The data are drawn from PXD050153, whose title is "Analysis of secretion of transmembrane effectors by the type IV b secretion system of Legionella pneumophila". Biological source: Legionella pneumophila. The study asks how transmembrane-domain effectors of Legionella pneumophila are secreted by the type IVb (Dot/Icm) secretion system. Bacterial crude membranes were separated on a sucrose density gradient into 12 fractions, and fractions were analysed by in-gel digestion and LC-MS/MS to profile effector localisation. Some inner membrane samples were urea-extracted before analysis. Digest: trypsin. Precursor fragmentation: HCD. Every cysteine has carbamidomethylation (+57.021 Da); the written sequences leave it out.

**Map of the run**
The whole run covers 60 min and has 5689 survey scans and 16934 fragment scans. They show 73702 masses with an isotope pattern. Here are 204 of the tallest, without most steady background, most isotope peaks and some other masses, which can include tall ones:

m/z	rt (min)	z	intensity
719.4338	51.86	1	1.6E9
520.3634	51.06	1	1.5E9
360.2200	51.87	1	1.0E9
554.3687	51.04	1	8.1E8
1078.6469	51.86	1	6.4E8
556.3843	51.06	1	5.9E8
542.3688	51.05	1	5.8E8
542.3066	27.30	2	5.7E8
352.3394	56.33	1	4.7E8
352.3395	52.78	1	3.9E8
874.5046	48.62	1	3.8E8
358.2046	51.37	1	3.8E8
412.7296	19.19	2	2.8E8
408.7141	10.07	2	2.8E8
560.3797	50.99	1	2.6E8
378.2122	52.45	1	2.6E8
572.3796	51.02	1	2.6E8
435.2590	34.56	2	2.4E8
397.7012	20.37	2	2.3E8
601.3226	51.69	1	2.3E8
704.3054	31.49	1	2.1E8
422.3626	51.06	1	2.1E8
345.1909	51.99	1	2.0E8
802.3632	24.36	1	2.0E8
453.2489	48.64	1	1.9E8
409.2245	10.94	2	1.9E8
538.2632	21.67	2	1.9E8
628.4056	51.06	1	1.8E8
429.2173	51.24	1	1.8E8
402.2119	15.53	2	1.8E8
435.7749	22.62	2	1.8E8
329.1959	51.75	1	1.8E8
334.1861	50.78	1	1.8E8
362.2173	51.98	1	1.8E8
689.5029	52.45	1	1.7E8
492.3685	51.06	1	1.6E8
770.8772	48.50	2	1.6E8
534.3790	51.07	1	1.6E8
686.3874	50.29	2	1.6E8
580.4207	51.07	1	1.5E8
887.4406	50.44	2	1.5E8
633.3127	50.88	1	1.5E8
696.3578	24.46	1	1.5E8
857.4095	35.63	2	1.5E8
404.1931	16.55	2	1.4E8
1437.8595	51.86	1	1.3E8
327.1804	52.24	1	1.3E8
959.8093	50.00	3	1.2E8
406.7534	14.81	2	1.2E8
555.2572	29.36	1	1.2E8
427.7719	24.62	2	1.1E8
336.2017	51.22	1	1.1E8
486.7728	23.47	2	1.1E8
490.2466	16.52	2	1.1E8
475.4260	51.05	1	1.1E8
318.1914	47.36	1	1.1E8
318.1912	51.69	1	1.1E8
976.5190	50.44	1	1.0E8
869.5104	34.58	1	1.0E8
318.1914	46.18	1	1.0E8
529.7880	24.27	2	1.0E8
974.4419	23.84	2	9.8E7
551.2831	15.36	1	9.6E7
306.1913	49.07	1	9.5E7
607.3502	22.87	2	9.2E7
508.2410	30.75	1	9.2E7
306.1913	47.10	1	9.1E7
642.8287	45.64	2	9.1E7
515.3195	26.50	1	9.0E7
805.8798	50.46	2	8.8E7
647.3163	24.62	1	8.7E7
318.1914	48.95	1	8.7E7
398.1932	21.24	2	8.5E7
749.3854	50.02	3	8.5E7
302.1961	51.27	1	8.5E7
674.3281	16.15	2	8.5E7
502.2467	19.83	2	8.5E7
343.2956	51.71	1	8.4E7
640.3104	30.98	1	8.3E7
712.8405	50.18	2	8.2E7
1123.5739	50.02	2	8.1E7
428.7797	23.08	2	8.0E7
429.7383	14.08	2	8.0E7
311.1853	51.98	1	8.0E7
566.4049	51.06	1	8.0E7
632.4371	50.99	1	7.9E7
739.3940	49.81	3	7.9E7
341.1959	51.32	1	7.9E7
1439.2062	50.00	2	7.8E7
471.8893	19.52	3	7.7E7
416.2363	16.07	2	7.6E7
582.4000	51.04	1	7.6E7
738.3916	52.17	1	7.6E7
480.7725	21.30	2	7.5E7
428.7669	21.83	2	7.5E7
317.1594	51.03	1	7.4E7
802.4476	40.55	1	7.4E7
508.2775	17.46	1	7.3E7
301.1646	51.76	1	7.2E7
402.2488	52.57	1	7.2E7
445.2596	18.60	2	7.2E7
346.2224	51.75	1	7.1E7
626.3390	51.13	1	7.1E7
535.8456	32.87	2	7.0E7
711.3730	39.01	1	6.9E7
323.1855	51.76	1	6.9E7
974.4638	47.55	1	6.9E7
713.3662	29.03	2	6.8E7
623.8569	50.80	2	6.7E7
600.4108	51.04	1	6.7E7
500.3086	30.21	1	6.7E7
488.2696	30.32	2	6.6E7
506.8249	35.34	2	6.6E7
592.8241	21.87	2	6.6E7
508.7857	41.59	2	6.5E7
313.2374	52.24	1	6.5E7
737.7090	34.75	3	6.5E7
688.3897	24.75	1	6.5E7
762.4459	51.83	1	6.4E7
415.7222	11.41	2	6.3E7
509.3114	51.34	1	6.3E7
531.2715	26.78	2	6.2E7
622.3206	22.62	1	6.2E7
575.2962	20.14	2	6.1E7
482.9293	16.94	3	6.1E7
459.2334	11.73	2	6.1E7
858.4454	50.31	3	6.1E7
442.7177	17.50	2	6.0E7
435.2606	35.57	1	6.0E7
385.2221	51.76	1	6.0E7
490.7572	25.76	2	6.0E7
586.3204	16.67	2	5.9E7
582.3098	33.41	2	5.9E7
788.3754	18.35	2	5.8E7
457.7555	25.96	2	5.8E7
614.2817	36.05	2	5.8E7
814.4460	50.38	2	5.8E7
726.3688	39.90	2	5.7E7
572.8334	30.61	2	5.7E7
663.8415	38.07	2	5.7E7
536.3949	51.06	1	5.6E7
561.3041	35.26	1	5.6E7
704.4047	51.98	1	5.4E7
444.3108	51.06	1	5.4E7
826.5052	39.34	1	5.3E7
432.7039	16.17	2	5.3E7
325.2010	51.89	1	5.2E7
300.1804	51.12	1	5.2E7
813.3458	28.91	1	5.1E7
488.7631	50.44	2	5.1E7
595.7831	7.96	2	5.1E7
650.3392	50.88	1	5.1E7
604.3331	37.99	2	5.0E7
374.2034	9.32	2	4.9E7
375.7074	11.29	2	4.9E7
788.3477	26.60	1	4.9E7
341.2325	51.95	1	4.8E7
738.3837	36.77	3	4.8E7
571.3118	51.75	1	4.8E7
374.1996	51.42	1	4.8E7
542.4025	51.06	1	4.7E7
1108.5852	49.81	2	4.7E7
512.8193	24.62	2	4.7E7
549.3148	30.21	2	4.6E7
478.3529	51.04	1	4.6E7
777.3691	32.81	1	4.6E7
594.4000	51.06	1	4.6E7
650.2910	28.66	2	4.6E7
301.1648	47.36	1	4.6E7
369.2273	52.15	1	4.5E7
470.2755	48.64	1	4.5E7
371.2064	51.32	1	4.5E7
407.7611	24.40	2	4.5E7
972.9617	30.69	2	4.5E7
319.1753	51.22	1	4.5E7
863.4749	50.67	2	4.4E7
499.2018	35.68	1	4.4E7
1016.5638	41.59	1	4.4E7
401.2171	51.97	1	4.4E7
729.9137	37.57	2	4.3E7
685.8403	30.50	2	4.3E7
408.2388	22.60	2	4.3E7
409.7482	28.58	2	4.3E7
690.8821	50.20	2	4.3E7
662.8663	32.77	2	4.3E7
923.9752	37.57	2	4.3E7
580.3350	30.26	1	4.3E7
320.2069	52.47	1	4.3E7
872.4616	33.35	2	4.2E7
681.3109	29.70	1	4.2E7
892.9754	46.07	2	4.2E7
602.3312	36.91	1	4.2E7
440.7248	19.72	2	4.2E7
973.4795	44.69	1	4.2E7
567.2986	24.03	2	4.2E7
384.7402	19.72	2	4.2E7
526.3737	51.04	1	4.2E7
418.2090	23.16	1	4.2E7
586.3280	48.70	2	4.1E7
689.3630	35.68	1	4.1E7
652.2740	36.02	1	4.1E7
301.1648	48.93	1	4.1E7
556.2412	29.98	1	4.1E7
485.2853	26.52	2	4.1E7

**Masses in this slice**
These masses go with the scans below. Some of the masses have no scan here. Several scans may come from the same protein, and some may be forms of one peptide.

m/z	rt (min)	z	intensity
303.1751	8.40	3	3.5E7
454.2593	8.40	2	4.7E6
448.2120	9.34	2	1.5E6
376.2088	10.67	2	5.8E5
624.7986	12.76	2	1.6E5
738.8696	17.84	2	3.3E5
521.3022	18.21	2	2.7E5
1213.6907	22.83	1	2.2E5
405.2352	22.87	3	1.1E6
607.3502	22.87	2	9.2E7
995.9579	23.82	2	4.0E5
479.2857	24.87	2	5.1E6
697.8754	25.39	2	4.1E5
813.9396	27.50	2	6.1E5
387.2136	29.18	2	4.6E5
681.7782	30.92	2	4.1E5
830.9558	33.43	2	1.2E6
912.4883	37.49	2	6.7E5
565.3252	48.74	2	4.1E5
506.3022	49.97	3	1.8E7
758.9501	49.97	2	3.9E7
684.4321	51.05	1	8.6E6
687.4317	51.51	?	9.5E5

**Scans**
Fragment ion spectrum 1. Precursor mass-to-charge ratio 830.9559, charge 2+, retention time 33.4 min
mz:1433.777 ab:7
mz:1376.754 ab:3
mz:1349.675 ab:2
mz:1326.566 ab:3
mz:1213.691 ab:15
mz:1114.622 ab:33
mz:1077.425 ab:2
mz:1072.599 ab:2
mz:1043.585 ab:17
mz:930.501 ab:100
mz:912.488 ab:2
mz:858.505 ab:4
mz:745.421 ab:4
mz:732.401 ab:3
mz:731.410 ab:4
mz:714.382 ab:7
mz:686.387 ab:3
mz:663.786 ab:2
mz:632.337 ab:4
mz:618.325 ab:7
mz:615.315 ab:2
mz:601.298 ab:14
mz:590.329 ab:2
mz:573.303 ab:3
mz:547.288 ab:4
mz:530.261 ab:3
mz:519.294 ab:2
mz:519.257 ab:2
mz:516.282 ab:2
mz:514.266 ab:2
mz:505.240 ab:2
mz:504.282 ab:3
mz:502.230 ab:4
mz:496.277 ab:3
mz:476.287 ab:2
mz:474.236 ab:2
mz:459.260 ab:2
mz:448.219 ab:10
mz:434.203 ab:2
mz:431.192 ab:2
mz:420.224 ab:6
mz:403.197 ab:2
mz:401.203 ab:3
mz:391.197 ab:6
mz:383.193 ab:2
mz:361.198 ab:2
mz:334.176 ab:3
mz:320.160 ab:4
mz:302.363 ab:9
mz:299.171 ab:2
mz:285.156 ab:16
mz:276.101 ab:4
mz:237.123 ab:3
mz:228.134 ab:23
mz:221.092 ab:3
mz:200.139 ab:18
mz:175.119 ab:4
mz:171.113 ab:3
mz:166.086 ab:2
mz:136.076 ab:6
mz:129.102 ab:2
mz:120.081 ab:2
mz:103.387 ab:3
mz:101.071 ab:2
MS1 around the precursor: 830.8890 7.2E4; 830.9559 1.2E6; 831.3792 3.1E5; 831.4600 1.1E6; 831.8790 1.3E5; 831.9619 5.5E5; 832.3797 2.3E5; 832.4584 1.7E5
Best match: NIGYVALPTGSSGAVVR
Confidence: confident, 99%
Source protein: Major outer membrane protein (JBJ86_03440, A0AAN5SZX1)
Peak assignments:
| m/z | ion |
|---|---|
| 175.119 | y1 |
| 732.401 | y8 |
| 930.501 | y10 |
| 1043.585 | y11 |
| 1114.622 | y12 |
| 1213.691 | y13 |
| 1376.754 | y14 |
| 1433.777 | y15 |
| 228.134 | b2 |
| 285.156 | b3 |
| 448.219 | b4 |
| 547.288 | b5 |
| 618.325 | b6 |
| 731.410 | b7 |
| 431.192 | b4-NH3 |
| 530.261 | b5-NH3 |
| 601.298 | b6-NH3 |
| 714.382 | b7-NH3 |
| 912.488 | b9-NH3 |
| 200.139 | a2 |
| 420.224 | a4 |
| 519.294 | a5 |
| 590.329 | a6 |
| 171.113 | int IG |
| 221.092 | int GY |
| 320.160 | int GYV |
| 334.176 | int IGY |
| 391.197 | int GYVA |
| 136.076 | Imm-Y |

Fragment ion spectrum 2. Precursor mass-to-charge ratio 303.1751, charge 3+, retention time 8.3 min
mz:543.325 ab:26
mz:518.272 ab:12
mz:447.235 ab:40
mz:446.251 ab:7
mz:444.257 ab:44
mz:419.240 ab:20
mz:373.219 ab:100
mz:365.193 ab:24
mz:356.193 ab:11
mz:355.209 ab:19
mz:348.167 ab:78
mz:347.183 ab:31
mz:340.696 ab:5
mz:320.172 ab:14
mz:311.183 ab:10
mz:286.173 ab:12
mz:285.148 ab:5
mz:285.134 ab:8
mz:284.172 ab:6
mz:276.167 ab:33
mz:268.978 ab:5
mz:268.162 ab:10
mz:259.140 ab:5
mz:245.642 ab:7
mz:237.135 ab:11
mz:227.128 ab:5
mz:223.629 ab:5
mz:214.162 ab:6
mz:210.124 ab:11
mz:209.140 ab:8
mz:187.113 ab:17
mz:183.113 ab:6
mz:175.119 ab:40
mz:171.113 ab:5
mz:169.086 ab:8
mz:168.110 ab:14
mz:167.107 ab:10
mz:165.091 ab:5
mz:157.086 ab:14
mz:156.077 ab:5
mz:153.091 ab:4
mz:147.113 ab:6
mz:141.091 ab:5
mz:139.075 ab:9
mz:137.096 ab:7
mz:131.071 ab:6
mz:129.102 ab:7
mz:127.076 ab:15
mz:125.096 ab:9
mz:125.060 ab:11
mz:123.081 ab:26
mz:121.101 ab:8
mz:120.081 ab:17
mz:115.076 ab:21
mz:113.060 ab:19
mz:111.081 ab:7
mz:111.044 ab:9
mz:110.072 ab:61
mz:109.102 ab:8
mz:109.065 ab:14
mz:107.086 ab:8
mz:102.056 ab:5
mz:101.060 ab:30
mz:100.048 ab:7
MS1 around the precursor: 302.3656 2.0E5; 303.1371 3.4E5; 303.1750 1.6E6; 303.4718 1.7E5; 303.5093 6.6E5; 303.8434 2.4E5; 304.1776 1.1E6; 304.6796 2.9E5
Best match: QVHVAPTR
Confidence: confident, 99%
Source protein: Major outer membrane protein (JBJ86_03440, A0AAN5SZX1)
Peak assignments:
| m/z | ion |
|---|---|
| 175.119 | y1 |
| 276.167 | y2 |
| 373.219 | y3 |
| 187.113 | y3(2+) |
| 444.257 | y4 |
| 543.325 | y5 |
| 340.696 | y6(2+) |
| 365.193 | b3 |
| 259.140 | y2-NH3 |
| 355.209 | y3-H2O |
| 356.193 | y3-NH3 |
| 210.124 | b2-H2O |
| 347.183 | b3-H2O |
| 348.167 | b3-NH3 |
| 446.251 | b4-H2O |
| 447.235 | b4-NH3 |
| 223.629 | b4-H2O(2+) |
| 518.272 | b5-NH3 |
| 171.113 | int VA |
| 209.140 | int VH-CO |
| 237.135 | int VH |
| 110.072 | Imm-H |

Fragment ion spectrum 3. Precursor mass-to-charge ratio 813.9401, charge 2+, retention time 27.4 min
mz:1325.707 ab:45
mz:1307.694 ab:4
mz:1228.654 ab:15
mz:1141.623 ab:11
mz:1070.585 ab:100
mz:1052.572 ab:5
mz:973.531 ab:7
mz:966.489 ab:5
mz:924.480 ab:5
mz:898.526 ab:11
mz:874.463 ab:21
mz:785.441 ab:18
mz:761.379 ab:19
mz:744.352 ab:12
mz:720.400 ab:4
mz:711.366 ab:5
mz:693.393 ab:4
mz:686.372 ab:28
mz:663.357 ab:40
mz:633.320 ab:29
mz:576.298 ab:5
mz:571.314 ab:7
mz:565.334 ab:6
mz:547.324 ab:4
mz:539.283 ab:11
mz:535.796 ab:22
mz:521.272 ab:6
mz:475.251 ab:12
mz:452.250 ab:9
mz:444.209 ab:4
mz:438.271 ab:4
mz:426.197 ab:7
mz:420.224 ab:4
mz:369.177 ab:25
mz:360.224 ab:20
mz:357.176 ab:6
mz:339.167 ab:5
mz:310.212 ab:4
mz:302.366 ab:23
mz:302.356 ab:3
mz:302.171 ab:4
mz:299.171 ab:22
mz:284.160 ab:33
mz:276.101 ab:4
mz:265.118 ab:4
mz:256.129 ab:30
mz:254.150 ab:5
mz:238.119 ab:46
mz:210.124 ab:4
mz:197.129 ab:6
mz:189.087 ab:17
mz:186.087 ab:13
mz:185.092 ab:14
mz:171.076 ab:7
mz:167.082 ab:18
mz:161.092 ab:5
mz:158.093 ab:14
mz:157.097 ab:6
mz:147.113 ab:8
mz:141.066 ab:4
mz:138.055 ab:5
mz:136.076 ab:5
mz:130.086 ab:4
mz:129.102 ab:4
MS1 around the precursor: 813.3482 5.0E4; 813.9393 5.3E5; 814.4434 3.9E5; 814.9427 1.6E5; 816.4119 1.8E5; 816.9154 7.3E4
Best match: TSIPSAPVIQGTN[Deamidated]GGVK
Confidence: confident, 99%
Source protein: Peptidase M12B domain-containing protein (JBJ86_13460, A0AAN5T1S5)
Peak assignments:
| m/z | ion |
|---|---|
| 147.113 | y1 |
| 360.224 | y4 |
| 475.251 | y5 |
| 576.298 | y6 |
| 633.320 | y7 |
| 761.379 | y8 |
| 874.463 | y9 |
| 973.531 | y10 |
| 1070.585 | y11 |
| 535.796 | y11(2+) |
| 1141.623 | y12 |
| 571.314 | y12(2+) |
| 1228.654 | y13 |
| 1325.707 | y14 |
| 663.357 | y14(2+) |
| 189.087 | b2 |
| 302.171 | b3 |
| 129.102 | y1-H2O |
| 130.086 | y1-NH3 |
| 744.352 | y8-NH3 |
| 1052.572 | y11-H2O |
| 1307.694 | y14-H2O |
| 171.076 | b2-H2O |
| 284.160 | b3-H2O |
| 539.283 | b6-H2O |
| 161.092 | a2 |
| 157.097 | int GV |
| 158.093 | int QG-CO |
| 167.082 | int PS-H2O |
| 185.092 | int PS |
| 186.087 | int QG |
| 197.129 | int PV |
| 238.119 | int PSA-H2O |
| 256.129 | int PSA |
| 299.171 | int IQG |
| 310.212 | int PVI |
| 438.271 | int PVIQ |
| 452.250 | int PSAPV |
| 565.334 | int PSAPVI |

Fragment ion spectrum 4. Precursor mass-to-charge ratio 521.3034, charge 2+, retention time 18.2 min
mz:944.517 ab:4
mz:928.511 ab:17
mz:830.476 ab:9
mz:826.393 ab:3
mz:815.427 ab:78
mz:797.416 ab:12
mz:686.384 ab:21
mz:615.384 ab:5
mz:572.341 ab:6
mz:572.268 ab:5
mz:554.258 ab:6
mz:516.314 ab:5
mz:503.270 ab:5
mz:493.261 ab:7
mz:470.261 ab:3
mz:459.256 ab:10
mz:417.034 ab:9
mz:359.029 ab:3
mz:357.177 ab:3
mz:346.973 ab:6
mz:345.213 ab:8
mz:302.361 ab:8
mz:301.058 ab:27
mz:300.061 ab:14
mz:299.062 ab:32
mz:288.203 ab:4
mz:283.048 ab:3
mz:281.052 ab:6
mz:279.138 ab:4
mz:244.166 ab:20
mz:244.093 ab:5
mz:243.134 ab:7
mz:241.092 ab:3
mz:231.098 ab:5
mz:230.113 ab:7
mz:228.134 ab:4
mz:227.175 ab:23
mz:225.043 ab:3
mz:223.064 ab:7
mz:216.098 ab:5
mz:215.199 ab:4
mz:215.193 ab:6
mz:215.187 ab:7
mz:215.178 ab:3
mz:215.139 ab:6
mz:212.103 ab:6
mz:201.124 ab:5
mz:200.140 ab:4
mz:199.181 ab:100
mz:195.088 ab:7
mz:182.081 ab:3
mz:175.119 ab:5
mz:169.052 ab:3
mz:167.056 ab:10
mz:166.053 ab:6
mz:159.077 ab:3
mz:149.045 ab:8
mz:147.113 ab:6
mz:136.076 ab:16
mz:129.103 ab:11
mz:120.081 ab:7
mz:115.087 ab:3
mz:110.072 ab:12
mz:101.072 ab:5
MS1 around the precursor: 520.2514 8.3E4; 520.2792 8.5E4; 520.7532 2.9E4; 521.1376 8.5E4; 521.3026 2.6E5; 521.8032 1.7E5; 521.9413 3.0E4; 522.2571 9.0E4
Best match: IIENINTPK
Confidence: confident, 99%
Source protein: Peptidase M12B domain-containing protein (JBJ86_13460, A0AAN5T1S5)
Peak assignments:
| m/z | ion |
|---|---|
| 147.113 | y1 |
| 244.166 | y2 |
| 345.213 | y3 |
| 459.256 | y4 |
| 572.341 | y5 |
| 686.384 | y6 |
| 815.427 | y7 |
| 928.511 | y8 |
| 227.175 | b2 |
| 470.261 | b4 |
| 129.103 | y1-H2O |
| 797.416 | y7-H2O |
| 199.181 | a2 |
| 200.140 | int NI-CO |
| 215.139 | int IE-CO |
| 216.098 | int NT |
| 228.134 | int NI |
| 243.134 | int IE |
| 244.093 | int EN |
| 357.177 | int IEN |

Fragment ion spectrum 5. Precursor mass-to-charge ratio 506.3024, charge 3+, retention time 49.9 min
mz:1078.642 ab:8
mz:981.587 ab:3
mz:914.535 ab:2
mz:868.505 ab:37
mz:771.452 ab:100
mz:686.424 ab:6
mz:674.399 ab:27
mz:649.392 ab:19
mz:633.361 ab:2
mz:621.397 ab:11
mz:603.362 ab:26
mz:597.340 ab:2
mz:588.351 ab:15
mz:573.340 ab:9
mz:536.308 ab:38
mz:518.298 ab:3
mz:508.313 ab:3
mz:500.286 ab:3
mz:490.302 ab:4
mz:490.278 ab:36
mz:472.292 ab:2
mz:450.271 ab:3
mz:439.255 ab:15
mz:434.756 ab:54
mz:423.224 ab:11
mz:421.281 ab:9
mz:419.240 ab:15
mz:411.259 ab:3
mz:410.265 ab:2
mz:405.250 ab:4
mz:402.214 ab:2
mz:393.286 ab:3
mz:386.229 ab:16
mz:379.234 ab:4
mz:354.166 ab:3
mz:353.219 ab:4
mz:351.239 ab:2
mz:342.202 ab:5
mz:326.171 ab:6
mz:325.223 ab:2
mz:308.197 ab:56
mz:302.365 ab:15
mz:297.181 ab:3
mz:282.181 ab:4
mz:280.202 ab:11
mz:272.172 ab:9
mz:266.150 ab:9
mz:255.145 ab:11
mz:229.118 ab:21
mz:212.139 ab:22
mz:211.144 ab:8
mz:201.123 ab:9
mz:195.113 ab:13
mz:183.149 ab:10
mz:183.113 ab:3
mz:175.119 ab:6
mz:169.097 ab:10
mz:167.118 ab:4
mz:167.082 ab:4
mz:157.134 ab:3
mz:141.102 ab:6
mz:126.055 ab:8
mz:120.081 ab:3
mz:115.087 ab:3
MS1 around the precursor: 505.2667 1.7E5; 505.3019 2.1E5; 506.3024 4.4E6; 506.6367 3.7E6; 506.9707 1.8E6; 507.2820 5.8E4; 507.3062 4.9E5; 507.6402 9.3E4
Best match: IDIPPLPPALAFPR
Confidence: confident, 99%
Source protein: a variant or close relative of Major outer membrane protein (JBJ86_03440, A0AAN5SZX1)
Peak assignments:
| m/z | ion |
|---|---|
| 175.119 | y1 |
| 272.172 | y2 |
| 419.240 | y3 |
| 490.278 | y4 |
| 603.362 | y5 |
| 674.399 | y6 |
| 771.452 | y7 |
| 386.229 | y7(2+) |
| 868.505 | y8 |
| 434.756 | y8(2+) |
| 981.587 | y9 |
| 1078.642 | y10 |
| 588.351 | y11(2+) |
| 229.118 | b2 |
| 342.202 | b3 |
| 439.255 | b4 |
| 536.308 | b5 |
| 649.392 | b6 |
| 914.535 | b9 |
| 255.145 | y2-NH3 |
| 402.214 | y3-NH3 |
| 518.298 | b5-H2O |
| 201.123 | a2 |
| 411.259 | a4 |
| 508.313 | a5 |
| 621.397 | a6 |
| 141.102 | int PA-CO |
| 167.118 | int PP-CO |
| 169.097 | int PA |
| 183.149 | int IP-CO |
| 195.113 | int PP |
| 211.144 | int IP |
| 266.150 | int PPA |
| 282.181 | int PAL |
| 308.197 | int IPP |
| 326.171 | int DIP |
| 353.219 | int PALA |
| 379.234 | int LPPA |
| 405.250 | int PPLP |
| 421.281 | int IPPL |
| 423.224 | int DIPP |
| 450.271 | int PPALA |
| 500.286 | int PALAF |
| 573.340 | int PPLPPA |
| 597.340 | int PPALAF |
| 120.081 | Imm-F |

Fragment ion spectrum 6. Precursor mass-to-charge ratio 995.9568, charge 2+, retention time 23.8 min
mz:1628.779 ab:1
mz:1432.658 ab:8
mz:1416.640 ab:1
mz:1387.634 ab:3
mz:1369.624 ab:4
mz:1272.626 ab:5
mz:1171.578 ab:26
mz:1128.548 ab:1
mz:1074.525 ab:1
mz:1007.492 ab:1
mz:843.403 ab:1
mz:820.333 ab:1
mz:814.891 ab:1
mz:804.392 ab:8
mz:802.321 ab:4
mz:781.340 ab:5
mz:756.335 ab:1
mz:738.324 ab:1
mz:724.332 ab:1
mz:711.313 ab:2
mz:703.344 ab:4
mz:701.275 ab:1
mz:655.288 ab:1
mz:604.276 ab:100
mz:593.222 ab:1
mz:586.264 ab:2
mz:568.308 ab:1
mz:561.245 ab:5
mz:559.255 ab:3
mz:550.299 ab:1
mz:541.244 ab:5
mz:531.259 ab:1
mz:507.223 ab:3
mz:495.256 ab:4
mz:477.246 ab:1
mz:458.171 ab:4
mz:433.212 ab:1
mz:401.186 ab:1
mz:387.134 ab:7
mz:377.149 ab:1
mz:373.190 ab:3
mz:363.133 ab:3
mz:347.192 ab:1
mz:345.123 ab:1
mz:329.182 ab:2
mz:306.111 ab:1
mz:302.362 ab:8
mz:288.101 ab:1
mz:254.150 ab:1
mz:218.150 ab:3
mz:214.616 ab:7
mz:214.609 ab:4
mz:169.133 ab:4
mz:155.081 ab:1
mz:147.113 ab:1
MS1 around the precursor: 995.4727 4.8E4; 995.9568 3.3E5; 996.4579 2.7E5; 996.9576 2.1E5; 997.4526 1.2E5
Best match: GTM[Oxidation]GPVCTPGNVTVPCEAK
Confidence: confident, 99%
Source protein: Major outer membrane protein (JBJ86_03440, A0AAN5SZX1)
Peak assignments:
| m/z | ion |
|---|---|
| 147.113 | y1 |
| 218.150 | y2 |
| 347.192 | y3 |
| 507.223 | y4 |
| 604.276 | y5 |
| 703.344 | y6 |
| 804.392 | y7 |
| 1074.525 | y10 |
| 1171.578 | y11 |
| 1272.626 | y12 |
| 1432.658 | y13 |
| 1628.779 | y15 |
| 814.891 | y15(2+) |
| 843.403 | y16(2+) |
| 306.111 | b3 |
| 363.133 | b4 |
| 559.255 | b6 |
| 820.333 | b8 |
| 1387.634 | b14 |
| 329.182 | y3-H2O |
| 586.264 | y5-H2O |
| 288.101 | b3-H2O |
| 345.123 | b4-H2O |
| 495.256 | b6-CH4SO |
| 541.244 | b6-H2O |
| 655.288 | b7-CH4SO |
| 701.275 | b7-H2O |
| 756.335 | b8-CH4SO |
| 802.321 | b8-H2O |
| 1369.624 | b14-H2O |
| 531.259 | a6 |
| 155.081 | int GP |
| 254.150 | int GPV |
| 387.134 | int PCE |
| 401.186 | int M[Oxidation]GPV |
| 458.171 | int PCEA |
| 568.308 | int PGNVTV |

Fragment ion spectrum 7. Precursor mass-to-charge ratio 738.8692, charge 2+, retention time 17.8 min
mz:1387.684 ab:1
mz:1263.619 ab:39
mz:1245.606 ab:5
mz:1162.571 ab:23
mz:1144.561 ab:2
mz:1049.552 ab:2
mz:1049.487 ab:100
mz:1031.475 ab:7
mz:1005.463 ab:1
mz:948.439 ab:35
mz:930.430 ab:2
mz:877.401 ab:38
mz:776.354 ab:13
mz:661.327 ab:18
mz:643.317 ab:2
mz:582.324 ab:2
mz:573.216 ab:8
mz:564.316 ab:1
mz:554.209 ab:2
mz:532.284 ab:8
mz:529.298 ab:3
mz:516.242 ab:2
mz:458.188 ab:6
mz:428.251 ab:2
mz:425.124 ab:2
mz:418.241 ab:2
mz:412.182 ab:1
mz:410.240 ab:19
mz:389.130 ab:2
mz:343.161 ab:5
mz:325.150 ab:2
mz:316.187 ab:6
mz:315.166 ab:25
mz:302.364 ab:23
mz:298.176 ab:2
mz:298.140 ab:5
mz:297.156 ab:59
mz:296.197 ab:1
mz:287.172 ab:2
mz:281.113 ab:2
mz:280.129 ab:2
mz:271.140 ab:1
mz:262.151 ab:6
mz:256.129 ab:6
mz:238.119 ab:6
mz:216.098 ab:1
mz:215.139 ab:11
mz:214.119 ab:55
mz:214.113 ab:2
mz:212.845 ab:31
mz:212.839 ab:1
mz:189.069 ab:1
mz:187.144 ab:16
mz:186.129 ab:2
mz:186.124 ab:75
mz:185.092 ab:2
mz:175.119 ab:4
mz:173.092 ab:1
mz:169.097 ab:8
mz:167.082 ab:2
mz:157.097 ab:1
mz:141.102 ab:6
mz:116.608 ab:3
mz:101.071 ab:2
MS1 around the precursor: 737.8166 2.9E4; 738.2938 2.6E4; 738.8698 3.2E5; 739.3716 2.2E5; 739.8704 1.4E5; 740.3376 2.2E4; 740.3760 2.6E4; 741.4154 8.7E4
Best match: NVTITATDENGVSR
Confidence: confident, 99%
Source protein: Peptidase M12B domain-containing protein (JBJ86_13460, A0AAN5T1S5)
Peak assignments:
| m/z | ion |
|---|---|
| 175.119 | y1 |
| 262.151 | y2 |
| 418.241 | y4 |
| 532.284 | y5 |
| 661.327 | y6 |
| 776.354 | y7 |
| 877.401 | y8 |
| 948.439 | y9 |
| 1049.487 | y10 |
| 1162.571 | y11 |
| 1263.619 | y12 |
| 214.119 | b2 |
| 315.166 | b3 |
| 428.251 | b4 |
| 529.298 | b5 |
| 643.317 | y6-H2O |
| 930.430 | y9-H2O |
| 1031.475 | y10-H2O |
| 516.242 | y10-H2O(2+) |
| 1144.561 | y11-H2O |
| 1245.606 | y12-H2O |
| 297.156 | b3-H2O |
| 298.140 | b3-NH3 |
| 410.240 | b4-H2O |
| 582.324 | b6-H2O |
| 186.124 | a2 |
| 287.172 | a3 |
| 157.097 | int GV |
| 173.092 | int TA |
| 187.144 | int TI-CO |
| 215.139 | int TI |
| 271.140 | int NGV |
| 298.176 | int TIT-H2O |
| 316.187 | int TIT |

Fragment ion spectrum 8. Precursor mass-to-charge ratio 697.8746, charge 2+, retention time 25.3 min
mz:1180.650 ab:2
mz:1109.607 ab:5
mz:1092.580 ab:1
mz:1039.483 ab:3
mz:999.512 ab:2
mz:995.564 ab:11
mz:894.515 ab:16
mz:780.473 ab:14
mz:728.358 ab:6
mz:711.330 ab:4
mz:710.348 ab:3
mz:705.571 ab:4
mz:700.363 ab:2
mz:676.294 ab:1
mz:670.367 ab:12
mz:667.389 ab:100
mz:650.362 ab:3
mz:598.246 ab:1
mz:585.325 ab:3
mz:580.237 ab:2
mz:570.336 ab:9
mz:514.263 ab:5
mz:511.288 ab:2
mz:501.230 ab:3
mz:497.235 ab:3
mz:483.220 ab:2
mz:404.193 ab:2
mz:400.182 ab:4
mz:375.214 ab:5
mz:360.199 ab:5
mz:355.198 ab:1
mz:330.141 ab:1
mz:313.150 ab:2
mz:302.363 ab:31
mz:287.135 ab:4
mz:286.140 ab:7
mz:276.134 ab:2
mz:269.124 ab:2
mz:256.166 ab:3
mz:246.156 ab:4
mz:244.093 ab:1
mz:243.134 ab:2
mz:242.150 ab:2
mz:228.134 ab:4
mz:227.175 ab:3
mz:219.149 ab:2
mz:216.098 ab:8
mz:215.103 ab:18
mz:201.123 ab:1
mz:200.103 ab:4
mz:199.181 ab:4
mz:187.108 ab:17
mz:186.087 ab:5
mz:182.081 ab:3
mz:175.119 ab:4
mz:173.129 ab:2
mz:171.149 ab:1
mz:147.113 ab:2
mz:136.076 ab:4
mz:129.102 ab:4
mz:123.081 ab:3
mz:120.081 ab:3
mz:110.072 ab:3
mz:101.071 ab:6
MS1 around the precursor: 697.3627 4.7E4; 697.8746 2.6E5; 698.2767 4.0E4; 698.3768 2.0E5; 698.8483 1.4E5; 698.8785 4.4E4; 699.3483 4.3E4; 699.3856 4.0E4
Best match: DVANTNLPPINAR
Confidence: possible, 50%
Next best: DVANTNIPPINAR - possible, 50%
The I/L forms fit the peaks equally well.
Source protein: Peptidase M12B domain-containing protein (JBJ86_13460, A0AAN5T1S5)
Peak assignments for the first candidate:
| m/z | ion |
|---|---|
| 175.119 | y1 |
| 246.156 | y2 |
| 360.199 | y3 |
| 570.336 | y5 |
| 667.389 | y6 |
| 780.473 | y7 |
| 894.515 | y8 |
| 995.564 | y9 |
| 1109.607 | y10 |
| 1180.650 | y11 |
| 215.103 | b2 |
| 286.140 | b3 |
| 400.182 | b4 |
| 501.230 | b5 |
| 728.358 | b7 |
| 650.362 | y6-NH3 |
| 1092.580 | y10-NH3 |
| 483.220 | b5-H2O |
| 598.246 | b6-NH3 |
| 710.348 | b7-H2O |
| 711.330 | b7-NH3 |
| 187.108 | a2 |
| 700.363 | a7 |
| 186.087 | int AN |
| 216.098 | int NT |
| 228.134 | int NL |
| 269.124 | int ANT-H2O |
| 287.135 | int ANT |
| 330.141 | int NTN |

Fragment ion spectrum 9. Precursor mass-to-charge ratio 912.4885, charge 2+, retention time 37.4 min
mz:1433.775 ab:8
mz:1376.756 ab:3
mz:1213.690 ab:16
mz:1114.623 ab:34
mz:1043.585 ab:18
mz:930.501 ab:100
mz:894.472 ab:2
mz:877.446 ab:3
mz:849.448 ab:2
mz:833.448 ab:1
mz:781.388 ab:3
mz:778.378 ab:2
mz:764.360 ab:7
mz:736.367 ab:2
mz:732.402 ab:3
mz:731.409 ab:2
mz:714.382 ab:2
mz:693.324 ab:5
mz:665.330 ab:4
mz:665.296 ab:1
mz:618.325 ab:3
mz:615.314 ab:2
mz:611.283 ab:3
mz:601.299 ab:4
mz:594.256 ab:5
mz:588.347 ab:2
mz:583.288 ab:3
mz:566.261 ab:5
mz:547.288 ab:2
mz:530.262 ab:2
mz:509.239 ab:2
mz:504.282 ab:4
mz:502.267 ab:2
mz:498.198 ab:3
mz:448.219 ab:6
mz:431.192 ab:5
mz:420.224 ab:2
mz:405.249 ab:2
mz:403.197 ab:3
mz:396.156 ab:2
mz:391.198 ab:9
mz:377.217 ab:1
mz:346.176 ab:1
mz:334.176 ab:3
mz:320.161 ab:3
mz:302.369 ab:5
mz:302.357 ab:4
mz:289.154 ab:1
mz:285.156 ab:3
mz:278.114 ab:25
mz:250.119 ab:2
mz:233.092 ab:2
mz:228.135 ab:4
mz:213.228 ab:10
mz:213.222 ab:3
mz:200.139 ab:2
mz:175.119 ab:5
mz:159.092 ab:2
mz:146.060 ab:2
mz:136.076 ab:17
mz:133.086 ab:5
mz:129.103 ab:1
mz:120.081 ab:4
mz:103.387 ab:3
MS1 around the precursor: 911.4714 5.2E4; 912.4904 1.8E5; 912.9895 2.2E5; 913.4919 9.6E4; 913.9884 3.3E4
Compared with scan 1, this peptide measures about 163.07 Da heavier. Recurring here: scan 1's y1, y8, y10, y11, y12, y13, y14 and y15. Moved by the same mass: that scan's b2 to 391.198 (b3 here), b3 to 448.219 (b4 here), b4 to 611.283 (b5 here), b6 to 781.388 (b7 here), b7 to 894.472 (b8 here).
Best match: YNIGYVALPTGSSGAVVR
Confidence: confident, 98%
Source protein: Major outer membrane protein (JBJ86_03440, A0AAN5SZX1)
Peak assignments:
| m/z | ion |
|---|---|
| 175.119 | y1 |
| 588.347 | y6 |
| 732.402 | y8 |
| 833.448 | y9 |
| 930.501 | y10 |
| 1043.585 | y11 |
| 1114.623 | y12 |
| 1213.690 | y13 |
| 1376.756 | y14 |
| 1433.775 | y15 |
| 278.114 | b2 |
| 391.198 | b3 |
| 448.219 | b4 |
| 611.283 | b5 |
| 781.388 | b7 |
| 894.472 | b8 |
| 431.192 | b4-NH3 |
| 594.256 | b5-NH3 |
| 693.324 | b6-NH3 |
| 764.360 | b7-NH3 |
| 877.446 | b8-NH3 |
| 250.119 | a2 |
| 420.224 | a4 |
| 583.288 | a5 |
| 200.139 | int NI-CO |
| 228.135 | int NI |
| 285.156 | int NIG |
| 320.161 | int GYV |
| 334.176 | int IGY |
| 136.076 | Imm-Y |

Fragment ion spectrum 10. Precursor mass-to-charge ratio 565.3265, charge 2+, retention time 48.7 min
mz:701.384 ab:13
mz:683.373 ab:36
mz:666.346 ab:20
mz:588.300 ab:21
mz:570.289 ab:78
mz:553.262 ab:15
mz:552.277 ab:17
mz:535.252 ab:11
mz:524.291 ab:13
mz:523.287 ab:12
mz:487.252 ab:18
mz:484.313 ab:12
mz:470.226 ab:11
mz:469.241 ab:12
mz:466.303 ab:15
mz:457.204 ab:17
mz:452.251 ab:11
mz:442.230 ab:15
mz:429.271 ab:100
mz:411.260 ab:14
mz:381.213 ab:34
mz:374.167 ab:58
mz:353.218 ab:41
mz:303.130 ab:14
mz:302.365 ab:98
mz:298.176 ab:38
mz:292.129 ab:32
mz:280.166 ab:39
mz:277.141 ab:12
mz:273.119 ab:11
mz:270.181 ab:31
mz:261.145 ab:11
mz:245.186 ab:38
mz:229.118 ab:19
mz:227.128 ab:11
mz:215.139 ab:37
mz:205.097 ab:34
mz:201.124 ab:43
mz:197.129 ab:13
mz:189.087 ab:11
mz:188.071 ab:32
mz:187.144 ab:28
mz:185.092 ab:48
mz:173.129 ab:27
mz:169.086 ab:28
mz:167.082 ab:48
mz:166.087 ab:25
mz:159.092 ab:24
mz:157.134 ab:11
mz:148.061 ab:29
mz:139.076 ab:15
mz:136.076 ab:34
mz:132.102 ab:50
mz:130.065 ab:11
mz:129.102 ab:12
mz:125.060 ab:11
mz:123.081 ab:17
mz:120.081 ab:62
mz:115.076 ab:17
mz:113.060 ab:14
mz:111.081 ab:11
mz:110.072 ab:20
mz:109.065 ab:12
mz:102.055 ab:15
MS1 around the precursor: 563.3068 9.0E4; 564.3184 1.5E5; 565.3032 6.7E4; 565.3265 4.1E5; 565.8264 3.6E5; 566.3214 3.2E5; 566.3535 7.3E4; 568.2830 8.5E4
Best match: TSNAITIPSIL
Confidence: confident, 99%
Source protein: Peptidase M12B domain-containing protein (JBJ86_13460, A0AAN5T1S5)
Peak assignments:
| m/z | ion |
|---|---|
| 132.102 | y1 |
| 245.186 | y2 |
| 429.271 | y4 |
| 189.087 | b2 |
| 303.130 | b3 |
| 374.167 | b4 |
| 487.252 | b5 |
| 588.300 | b6 |
| 701.384 | b7 |
| 411.260 | y4-H2O |
| 469.241 | b5-H2O |
| 470.226 | b5-NH3 |
| 570.289 | b6-H2O |
| 683.373 | b7-H2O |
| 273.119 | int SNA |
| 280.166 | int IPS-H2O |
| 298.176 | int IPS |

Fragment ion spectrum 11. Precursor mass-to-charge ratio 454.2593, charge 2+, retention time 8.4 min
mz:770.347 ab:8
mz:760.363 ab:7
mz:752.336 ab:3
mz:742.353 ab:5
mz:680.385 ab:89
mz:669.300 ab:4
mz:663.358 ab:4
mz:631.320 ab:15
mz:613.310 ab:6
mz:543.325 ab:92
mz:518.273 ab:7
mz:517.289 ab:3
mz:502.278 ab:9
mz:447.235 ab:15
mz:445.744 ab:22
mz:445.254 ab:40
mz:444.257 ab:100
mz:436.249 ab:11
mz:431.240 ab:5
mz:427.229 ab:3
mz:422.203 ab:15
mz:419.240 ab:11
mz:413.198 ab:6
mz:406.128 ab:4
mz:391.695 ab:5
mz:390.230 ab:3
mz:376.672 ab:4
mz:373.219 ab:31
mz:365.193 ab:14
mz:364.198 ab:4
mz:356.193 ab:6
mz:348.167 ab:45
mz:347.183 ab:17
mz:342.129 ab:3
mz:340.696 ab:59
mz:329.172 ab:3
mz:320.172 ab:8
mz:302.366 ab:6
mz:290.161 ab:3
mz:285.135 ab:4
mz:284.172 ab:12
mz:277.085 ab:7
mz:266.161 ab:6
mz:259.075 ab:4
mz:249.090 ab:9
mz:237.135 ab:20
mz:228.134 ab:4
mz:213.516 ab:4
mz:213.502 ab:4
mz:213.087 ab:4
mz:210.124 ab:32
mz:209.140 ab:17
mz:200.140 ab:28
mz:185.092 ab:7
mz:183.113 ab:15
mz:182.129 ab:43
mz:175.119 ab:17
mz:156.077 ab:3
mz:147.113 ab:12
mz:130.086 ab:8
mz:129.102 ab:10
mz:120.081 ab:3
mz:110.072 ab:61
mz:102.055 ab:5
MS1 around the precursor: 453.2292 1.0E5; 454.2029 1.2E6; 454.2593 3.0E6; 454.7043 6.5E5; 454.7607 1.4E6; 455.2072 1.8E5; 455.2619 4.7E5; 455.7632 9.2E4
The same neutral mass as scan 2, in a different charge state and at about the same time. The peaks in common include scan 2's b3, y1, y3, y4, y5 and y6(2+).
Best match: QVHVAPTR
Confidence: confident, 99%
Source protein: Major outer membrane protein (JBJ86_03440, A0AAN5SZX1)
Peak assignments:
| m/z | ion |
|---|---|
| 175.119 | y1 |
| 373.219 | y3 |
| 444.257 | y4 |
| 543.325 | y5 |
| 680.385 | y6 |
| 340.696 | y6(2+) |
| 390.230 | y7(2+) |
| 228.134 | b2 |
| 365.193 | b3 |
| 356.193 | y3-NH3 |
| 427.229 | y4-NH3 |
| 663.358 | y6-NH3 |
| 210.124 | b2-H2O |
| 347.183 | b3-H2O |
| 348.167 | b3-NH3 |
| 447.235 | b4-NH3 |
| 517.289 | b5-H2O |
| 518.273 | b5-NH3 |
| 200.140 | a2 |
| 445.254 | precursor-H2O(2+) |
| 445.744 | precursor-NH3(2+) |
| 209.140 | int VH-CO |
| 237.135 | int VH |
| 110.072 | Imm-H |
Likely also present: M[Oxidation]EEAFHK, 2+, precursor 454.20. Ions: y1 147.113, b2 277.085, y2 284.172, b3 406.128, y3 431.240, y4 502.278, y5 631.320, y6 760.363

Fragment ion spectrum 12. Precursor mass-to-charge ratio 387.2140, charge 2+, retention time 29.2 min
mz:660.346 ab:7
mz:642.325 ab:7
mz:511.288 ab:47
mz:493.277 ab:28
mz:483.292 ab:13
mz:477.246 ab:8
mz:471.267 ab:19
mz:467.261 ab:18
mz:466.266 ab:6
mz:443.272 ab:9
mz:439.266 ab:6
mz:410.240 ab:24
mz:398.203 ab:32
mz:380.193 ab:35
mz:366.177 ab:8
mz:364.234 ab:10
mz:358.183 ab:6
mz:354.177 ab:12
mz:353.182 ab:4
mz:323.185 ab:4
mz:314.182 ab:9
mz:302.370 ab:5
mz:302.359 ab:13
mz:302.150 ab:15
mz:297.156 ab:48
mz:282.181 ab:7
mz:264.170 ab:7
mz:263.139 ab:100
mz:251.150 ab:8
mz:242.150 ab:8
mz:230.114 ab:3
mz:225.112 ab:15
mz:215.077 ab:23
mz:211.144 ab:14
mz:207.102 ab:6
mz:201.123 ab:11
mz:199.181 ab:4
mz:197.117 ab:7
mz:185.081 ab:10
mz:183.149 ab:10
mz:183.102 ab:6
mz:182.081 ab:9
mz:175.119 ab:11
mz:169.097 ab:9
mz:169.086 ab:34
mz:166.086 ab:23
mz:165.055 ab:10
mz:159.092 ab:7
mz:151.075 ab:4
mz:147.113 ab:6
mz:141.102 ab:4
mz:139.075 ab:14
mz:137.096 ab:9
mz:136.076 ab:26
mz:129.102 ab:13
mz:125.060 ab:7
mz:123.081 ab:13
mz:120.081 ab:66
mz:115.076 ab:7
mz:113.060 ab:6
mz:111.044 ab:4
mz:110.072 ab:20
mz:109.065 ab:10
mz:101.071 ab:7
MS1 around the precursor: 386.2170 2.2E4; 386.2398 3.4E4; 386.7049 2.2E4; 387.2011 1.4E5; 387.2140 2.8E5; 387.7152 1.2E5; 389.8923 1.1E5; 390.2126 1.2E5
Best match: IPAQTPF
Confidence: confident, 99%
Source protein: Peptidase M12B domain-containing protein (JBJ86_13460, A0AAN5T1S5)
Peak assignments:
| m/z | ion |
|---|---|
| 166.086 | y1 |
| 263.139 | y2 |
| 211.144 | b2 |
| 282.181 | b3 |
| 410.240 | b4 |
| 511.288 | b5 |
| 642.325 | y6-H2O |
| 264.170 | b3-H2O |
| 493.277 | b5-H2O |
| 183.149 | a2 |
| 483.292 | a5 |
| 297.156 | int PAQ |
| 398.203 | int PAQT |
| 101.071 | Imm-Q |
| 120.081 | Imm-F |

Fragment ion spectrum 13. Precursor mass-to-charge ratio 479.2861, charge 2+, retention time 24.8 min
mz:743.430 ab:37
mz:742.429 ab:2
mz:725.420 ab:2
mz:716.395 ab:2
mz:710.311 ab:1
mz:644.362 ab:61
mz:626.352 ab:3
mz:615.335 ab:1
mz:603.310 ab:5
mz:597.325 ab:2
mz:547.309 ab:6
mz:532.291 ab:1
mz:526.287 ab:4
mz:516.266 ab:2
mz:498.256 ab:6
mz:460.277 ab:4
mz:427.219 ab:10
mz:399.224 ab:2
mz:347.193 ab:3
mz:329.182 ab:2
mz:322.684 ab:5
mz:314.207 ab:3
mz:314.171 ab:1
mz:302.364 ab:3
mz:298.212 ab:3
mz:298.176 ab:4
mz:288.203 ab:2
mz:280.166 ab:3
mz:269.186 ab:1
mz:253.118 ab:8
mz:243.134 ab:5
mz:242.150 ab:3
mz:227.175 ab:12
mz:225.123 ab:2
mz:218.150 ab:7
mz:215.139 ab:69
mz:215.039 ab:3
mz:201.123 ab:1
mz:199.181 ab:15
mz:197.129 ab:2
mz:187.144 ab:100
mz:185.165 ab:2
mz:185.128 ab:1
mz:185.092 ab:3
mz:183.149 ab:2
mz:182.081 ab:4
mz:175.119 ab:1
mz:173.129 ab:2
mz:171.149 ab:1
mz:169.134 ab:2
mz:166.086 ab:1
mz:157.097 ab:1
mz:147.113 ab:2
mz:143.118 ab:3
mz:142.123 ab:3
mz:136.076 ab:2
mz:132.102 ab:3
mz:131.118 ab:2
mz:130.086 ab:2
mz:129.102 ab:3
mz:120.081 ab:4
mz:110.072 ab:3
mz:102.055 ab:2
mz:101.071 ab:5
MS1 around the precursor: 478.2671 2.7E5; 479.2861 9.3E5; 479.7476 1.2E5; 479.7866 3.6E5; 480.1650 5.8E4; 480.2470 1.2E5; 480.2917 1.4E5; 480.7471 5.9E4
Best match: TIVPSLEAK
Confidence: confident, 99%
Source protein: Major outer membrane protein (JBJ86_03440, A0AAN5SZX1)
Peak assignments:
| m/z | ion |
|---|---|
| 147.113 | y1 |
| 218.150 | y2 |
| 347.193 | y3 |
| 460.277 | y4 |
| 547.309 | y5 |
| 644.362 | y6 |
| 322.684 | y6(2+) |
| 743.430 | y7 |
| 215.139 | b2 |
| 314.207 | b3 |
| 129.102 | y1-H2O |
| 130.086 | y1-NH3 |
| 201.123 | y2-NH3 |
| 329.182 | y3-H2O |
| 626.352 | y6-H2O |
| 314.171 | y6-NH3(2+) |
| 725.420 | y7-H2O |
| 197.129 | b2-H2O |
| 187.144 | a2 |
| 157.097 | int PS-CO |
| 185.092 | int PS |
| 225.123 | int LE-H2O |
| 243.134 | int LE |
| 280.166 | int PSL-H2O |
| 298.176 | int PSL |
| 427.219 | int PSLE |
| 498.256 | int PSLEA |
| 102.055 | Imm-E |

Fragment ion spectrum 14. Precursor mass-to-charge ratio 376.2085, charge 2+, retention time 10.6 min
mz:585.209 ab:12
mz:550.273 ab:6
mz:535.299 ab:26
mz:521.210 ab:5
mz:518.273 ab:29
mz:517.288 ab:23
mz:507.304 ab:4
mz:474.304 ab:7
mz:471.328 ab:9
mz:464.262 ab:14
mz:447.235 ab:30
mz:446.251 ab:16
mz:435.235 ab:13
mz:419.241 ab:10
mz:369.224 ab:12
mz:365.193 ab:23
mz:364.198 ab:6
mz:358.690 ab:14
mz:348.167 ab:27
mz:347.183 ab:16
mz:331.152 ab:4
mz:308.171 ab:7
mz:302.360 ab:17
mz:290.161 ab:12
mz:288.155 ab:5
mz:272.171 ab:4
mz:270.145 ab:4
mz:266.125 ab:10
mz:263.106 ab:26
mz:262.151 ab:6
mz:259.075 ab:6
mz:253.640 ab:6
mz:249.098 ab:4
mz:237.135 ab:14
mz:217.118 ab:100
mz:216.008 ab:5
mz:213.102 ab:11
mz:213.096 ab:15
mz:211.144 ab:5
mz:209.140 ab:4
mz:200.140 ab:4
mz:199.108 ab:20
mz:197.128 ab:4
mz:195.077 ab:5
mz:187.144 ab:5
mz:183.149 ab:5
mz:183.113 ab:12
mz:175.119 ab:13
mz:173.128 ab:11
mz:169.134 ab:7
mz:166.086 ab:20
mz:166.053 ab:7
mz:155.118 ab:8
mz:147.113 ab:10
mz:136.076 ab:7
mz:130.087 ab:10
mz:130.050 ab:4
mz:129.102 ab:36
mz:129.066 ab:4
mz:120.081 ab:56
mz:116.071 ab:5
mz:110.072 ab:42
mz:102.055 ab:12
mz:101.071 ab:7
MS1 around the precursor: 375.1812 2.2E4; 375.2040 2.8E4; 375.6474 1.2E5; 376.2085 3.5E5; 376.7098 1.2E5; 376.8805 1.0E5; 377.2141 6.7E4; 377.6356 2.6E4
Relative to scan 2, the neutral mass is about 156.10 Da lighter. The peaks in common include that scan's b3. Moved by the same mass: that scan's y3 to 217.118 (y2 here), y4 to 288.155 (y3 here).
Best match: QVHVAPT
Confidence: probable, 85%
Source protein: Major outer membrane protein (JBJ86_03440, A0AAN5SZX1)
Peak assignments:
| m/z | ion |
|---|---|
| 217.118 | y2 |
| 288.155 | y3 |
| 365.193 | b3 |
| 464.262 | b4 |
| 535.299 | b5 |
| 102.055 | y1-H2O |
| 199.108 | y2-H2O |
| 270.145 | y3-H2O |
| 253.640 | y5-H2O(2+) |
| 347.183 | b3-H2O |
| 348.167 | b3-NH3 |
| 446.251 | b4-H2O |
| 447.235 | b4-NH3 |
| 517.288 | b5-H2O |
| 518.273 | b5-NH3 |
| 101.071 | a1 |
| 200.140 | a2 |
| 507.304 | a5 |
| 209.140 | int VH-CO |
| 237.135 | int VH |
| 308.171 | int HVA |
| 110.072 | Imm-H |

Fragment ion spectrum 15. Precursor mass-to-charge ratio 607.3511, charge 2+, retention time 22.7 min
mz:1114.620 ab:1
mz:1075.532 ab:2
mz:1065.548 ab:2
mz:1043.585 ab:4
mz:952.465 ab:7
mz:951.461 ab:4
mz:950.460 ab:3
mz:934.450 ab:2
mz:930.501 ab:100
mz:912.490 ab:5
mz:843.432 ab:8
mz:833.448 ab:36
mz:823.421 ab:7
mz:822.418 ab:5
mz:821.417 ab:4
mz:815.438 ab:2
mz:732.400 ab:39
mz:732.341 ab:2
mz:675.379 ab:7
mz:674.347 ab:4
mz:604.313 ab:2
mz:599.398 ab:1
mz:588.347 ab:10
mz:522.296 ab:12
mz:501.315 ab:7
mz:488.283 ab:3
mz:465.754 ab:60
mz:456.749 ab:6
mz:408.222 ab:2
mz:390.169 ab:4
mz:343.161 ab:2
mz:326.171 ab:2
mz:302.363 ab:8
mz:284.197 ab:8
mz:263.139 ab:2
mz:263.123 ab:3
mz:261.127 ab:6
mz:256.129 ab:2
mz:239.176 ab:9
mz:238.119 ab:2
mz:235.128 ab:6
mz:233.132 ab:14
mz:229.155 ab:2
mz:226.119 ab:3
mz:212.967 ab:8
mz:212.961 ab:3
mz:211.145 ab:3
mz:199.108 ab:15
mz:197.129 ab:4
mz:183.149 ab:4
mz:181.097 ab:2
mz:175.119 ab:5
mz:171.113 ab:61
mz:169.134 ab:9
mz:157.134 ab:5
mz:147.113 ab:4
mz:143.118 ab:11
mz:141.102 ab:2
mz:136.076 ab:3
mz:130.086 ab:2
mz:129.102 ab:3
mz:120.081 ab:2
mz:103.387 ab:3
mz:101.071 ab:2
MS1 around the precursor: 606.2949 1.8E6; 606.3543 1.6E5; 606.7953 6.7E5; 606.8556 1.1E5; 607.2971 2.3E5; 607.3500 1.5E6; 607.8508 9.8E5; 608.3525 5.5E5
Against scan 1, the neutral mass is about 447.21 Da lighter. The peaks in common include scan 1's y1, y8, y10, y11 and y12. Moved by the same mass: that scan's b6 to 171.113 (b2 here), b7 to 284.197 (b3 here).
Best match: VALPTGSSGAVVR
Confidence: confident, 99%
Source protein: Major outer membrane protein (JBJ86_03440, A0AAN5SZX1)
Peak assignments:
| m/z | ion |
|---|---|
| 175.119 | y1 |
| 501.315 | y5 |
| 588.347 | y6 |
| 675.379 | y7 |
| 732.400 | y8 |
| 833.448 | y9 |
| 930.501 | y10 |
| 465.754 | y10(2+) |
| 1043.585 | y11 |
| 522.296 | y11(2+) |
| 1114.620 | y12 |
| 171.113 | b2 |
| 284.197 | b3 |
| 815.438 | y9-H2O |
| 408.222 | y9-H2O(2+) |
| 912.490 | y10-H2O |
| 456.749 | y10-H2O(2+) |
| 143.118 | a2 |
| 181.097 | int PT-H2O |
| 183.149 | int LP-CO |
| 199.108 | int PT |
| 211.145 | int LP |
| 238.119 | int PTG-H2O |
| 256.129 | int PTG |
| 343.161 | int PTGS |

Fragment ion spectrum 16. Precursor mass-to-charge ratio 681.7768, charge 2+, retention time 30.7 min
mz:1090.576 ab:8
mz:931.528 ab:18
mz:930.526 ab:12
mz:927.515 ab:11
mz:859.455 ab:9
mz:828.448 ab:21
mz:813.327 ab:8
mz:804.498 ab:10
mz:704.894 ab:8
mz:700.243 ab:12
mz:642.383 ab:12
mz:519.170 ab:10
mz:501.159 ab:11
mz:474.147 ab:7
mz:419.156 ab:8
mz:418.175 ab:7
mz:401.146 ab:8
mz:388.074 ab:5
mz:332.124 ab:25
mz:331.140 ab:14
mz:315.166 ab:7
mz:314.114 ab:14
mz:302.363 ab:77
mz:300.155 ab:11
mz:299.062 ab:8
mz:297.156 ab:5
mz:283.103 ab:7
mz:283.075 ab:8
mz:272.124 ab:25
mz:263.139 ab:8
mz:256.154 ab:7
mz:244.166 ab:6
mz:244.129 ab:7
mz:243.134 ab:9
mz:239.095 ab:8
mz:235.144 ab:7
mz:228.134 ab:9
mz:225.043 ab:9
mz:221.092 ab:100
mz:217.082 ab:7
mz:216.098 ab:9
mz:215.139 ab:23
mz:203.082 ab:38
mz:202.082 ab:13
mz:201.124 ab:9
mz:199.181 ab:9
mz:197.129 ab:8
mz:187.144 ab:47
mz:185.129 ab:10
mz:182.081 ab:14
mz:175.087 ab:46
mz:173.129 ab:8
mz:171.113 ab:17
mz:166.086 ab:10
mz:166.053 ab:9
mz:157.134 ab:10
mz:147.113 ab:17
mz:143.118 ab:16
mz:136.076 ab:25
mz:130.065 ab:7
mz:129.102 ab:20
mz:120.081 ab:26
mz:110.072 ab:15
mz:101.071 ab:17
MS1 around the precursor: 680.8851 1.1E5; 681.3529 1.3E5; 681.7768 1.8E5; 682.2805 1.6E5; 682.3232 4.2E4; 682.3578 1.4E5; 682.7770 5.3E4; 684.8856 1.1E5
Best match: none found

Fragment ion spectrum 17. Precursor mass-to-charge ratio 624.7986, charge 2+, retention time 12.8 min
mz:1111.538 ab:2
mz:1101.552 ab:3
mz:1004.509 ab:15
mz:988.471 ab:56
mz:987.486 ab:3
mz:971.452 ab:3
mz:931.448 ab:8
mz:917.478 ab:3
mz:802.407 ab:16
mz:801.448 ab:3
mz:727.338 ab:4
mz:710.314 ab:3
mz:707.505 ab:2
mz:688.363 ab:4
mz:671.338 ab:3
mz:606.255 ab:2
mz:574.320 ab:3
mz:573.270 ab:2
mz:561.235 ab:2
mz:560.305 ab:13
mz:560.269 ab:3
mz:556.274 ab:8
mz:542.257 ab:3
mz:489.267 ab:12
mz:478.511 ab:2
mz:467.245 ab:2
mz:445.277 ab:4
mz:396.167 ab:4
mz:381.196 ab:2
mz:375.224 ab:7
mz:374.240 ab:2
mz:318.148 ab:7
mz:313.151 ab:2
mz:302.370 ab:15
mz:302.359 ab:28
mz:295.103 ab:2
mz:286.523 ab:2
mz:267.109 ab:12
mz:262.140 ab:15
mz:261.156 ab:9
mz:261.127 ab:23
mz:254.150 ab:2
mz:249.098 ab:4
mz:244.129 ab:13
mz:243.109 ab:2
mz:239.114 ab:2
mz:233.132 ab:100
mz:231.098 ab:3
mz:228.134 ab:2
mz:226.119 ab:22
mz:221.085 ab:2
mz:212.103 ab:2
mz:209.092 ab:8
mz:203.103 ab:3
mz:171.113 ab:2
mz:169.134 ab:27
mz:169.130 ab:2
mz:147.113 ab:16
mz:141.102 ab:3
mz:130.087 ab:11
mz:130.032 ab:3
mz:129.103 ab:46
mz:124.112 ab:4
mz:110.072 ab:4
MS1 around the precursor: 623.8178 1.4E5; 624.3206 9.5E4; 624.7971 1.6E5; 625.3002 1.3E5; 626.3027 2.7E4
Best match: M[Oxidation]IGENQANIDK
Confidence: confident, 99%
Source protein: Peptidase M12B domain-containing protein (JBJ86_13460, A0AAN5T1S5)
Peak assignments:
| m/z | ion |
|---|---|
| 147.113 | y1 |
| 262.140 | y2 |
| 375.224 | y3 |
| 489.267 | y4 |
| 560.305 | y5 |
| 688.363 | y6 |
| 802.407 | y7 |
| 931.448 | y8 |
| 988.471 | y9 |
| 1101.552 | y10 |
| 261.127 | b2 |
| 318.148 | b3 |
| 561.235 | b5 |
| 129.103 | y1-H2O |
| 130.087 | y1-NH3 |
| 244.129 | y2-H2O |
| 671.338 | y6-NH3 |
| 971.452 | y9-NH3 |
| 254.150 | b3-CH4SO |
| 233.132 | a2 |
| 171.113 | int IG |
| 228.134 | int NI |
| 243.109 | int NQ |
Likely also present: DKSDNIEAINK, 2+, precursor 623.82. Ions: y2 261.156, y3 374.240, y4 445.277, y5 574.320, y7 801.448

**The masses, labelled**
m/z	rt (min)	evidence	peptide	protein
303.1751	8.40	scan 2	QVHVAPTR	Major outer membrane protein (A0AAN5SZX1)
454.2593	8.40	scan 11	QVHVAPTR	Major outer membrane protein (A0AAN5SZX1)
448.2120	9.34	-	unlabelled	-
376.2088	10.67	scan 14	QVHVAPT	Major outer membrane protein (A0AAN5SZX1)
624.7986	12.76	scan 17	M[Oxidation]IGENQANIDK	Peptidase M12B domain-containing protein (A0AAN5T1S5)
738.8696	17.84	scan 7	NVTITATDENGVSR	Peptidase M12B domain-containing protein (A0AAN5T1S5)
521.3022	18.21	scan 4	IIENINTPK	Peptidase M12B domain-containing protein (A0AAN5T1S5)
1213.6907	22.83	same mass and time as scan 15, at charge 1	VALPTGSSGAVVR	Major outer membrane protein (A0AAN5SZX1)
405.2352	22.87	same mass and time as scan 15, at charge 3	VALPTGSSGAVVR	Major outer membrane protein (A0AAN5SZX1)
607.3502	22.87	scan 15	VALPTGSSGAVVR	Major outer membrane protein (A0AAN5SZX1)
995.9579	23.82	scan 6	GTM[Oxidation]GPVCTPGNVTVPCEAK	Major outer membrane protein (A0AAN5SZX1)
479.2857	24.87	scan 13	TIVPSLEAK	Major outer membrane protein (A0AAN5SZX1)
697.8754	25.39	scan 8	DVANTNLPPINAR (I or L uncertain)	Peptidase M12B domain-containing protein (A0AAN5T1S5)
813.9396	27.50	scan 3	TSIPSAPVIQGTN[Deamidated]GGVK	Peptidase M12B domain-containing protein (A0AAN5T1S5)
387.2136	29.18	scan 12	IPAQTPF	Peptidase M12B domain-containing protein (A0AAN5T1S5)
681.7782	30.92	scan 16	unlabelled	-
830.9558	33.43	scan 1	NIGYVALPTGSSGAVVR	Major outer membrane protein (A0AAN5SZX1)
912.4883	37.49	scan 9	YNIGYVALPTGSSGAVVR	Major outer membrane protein (A0AAN5SZX1)
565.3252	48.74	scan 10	TSNAITIPSIL	Peptidase M12B domain-containing protein (A0AAN5T1S5)
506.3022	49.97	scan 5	IDIPPLPPALAFPR	a variant or close relative of Major outer membrane protein (A0AAN5SZX1)
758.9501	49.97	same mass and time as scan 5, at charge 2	IDIPPLPPALAFPR	a variant or close relative of Major outer membrane protein (A0AAN5SZX1)
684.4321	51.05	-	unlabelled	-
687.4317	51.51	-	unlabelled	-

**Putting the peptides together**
- Scans 1, 2, 5, 6, 9, 11, 13, 14 and 15: 8 peptides of Major outer membrane protein (JBJ86_03440, A0AAN5SZX1) or of its close relatives.
- Scans 3, 4, 7, 8, 10, 12 and 17: 7 peptides of Peptidase M12B domain-containing protein (JBJ86_13460, A0AAN5T1S5). These scans cover residues 286-296, 424-447, 580-592, 712-720 and 724-748 of its 748 residues.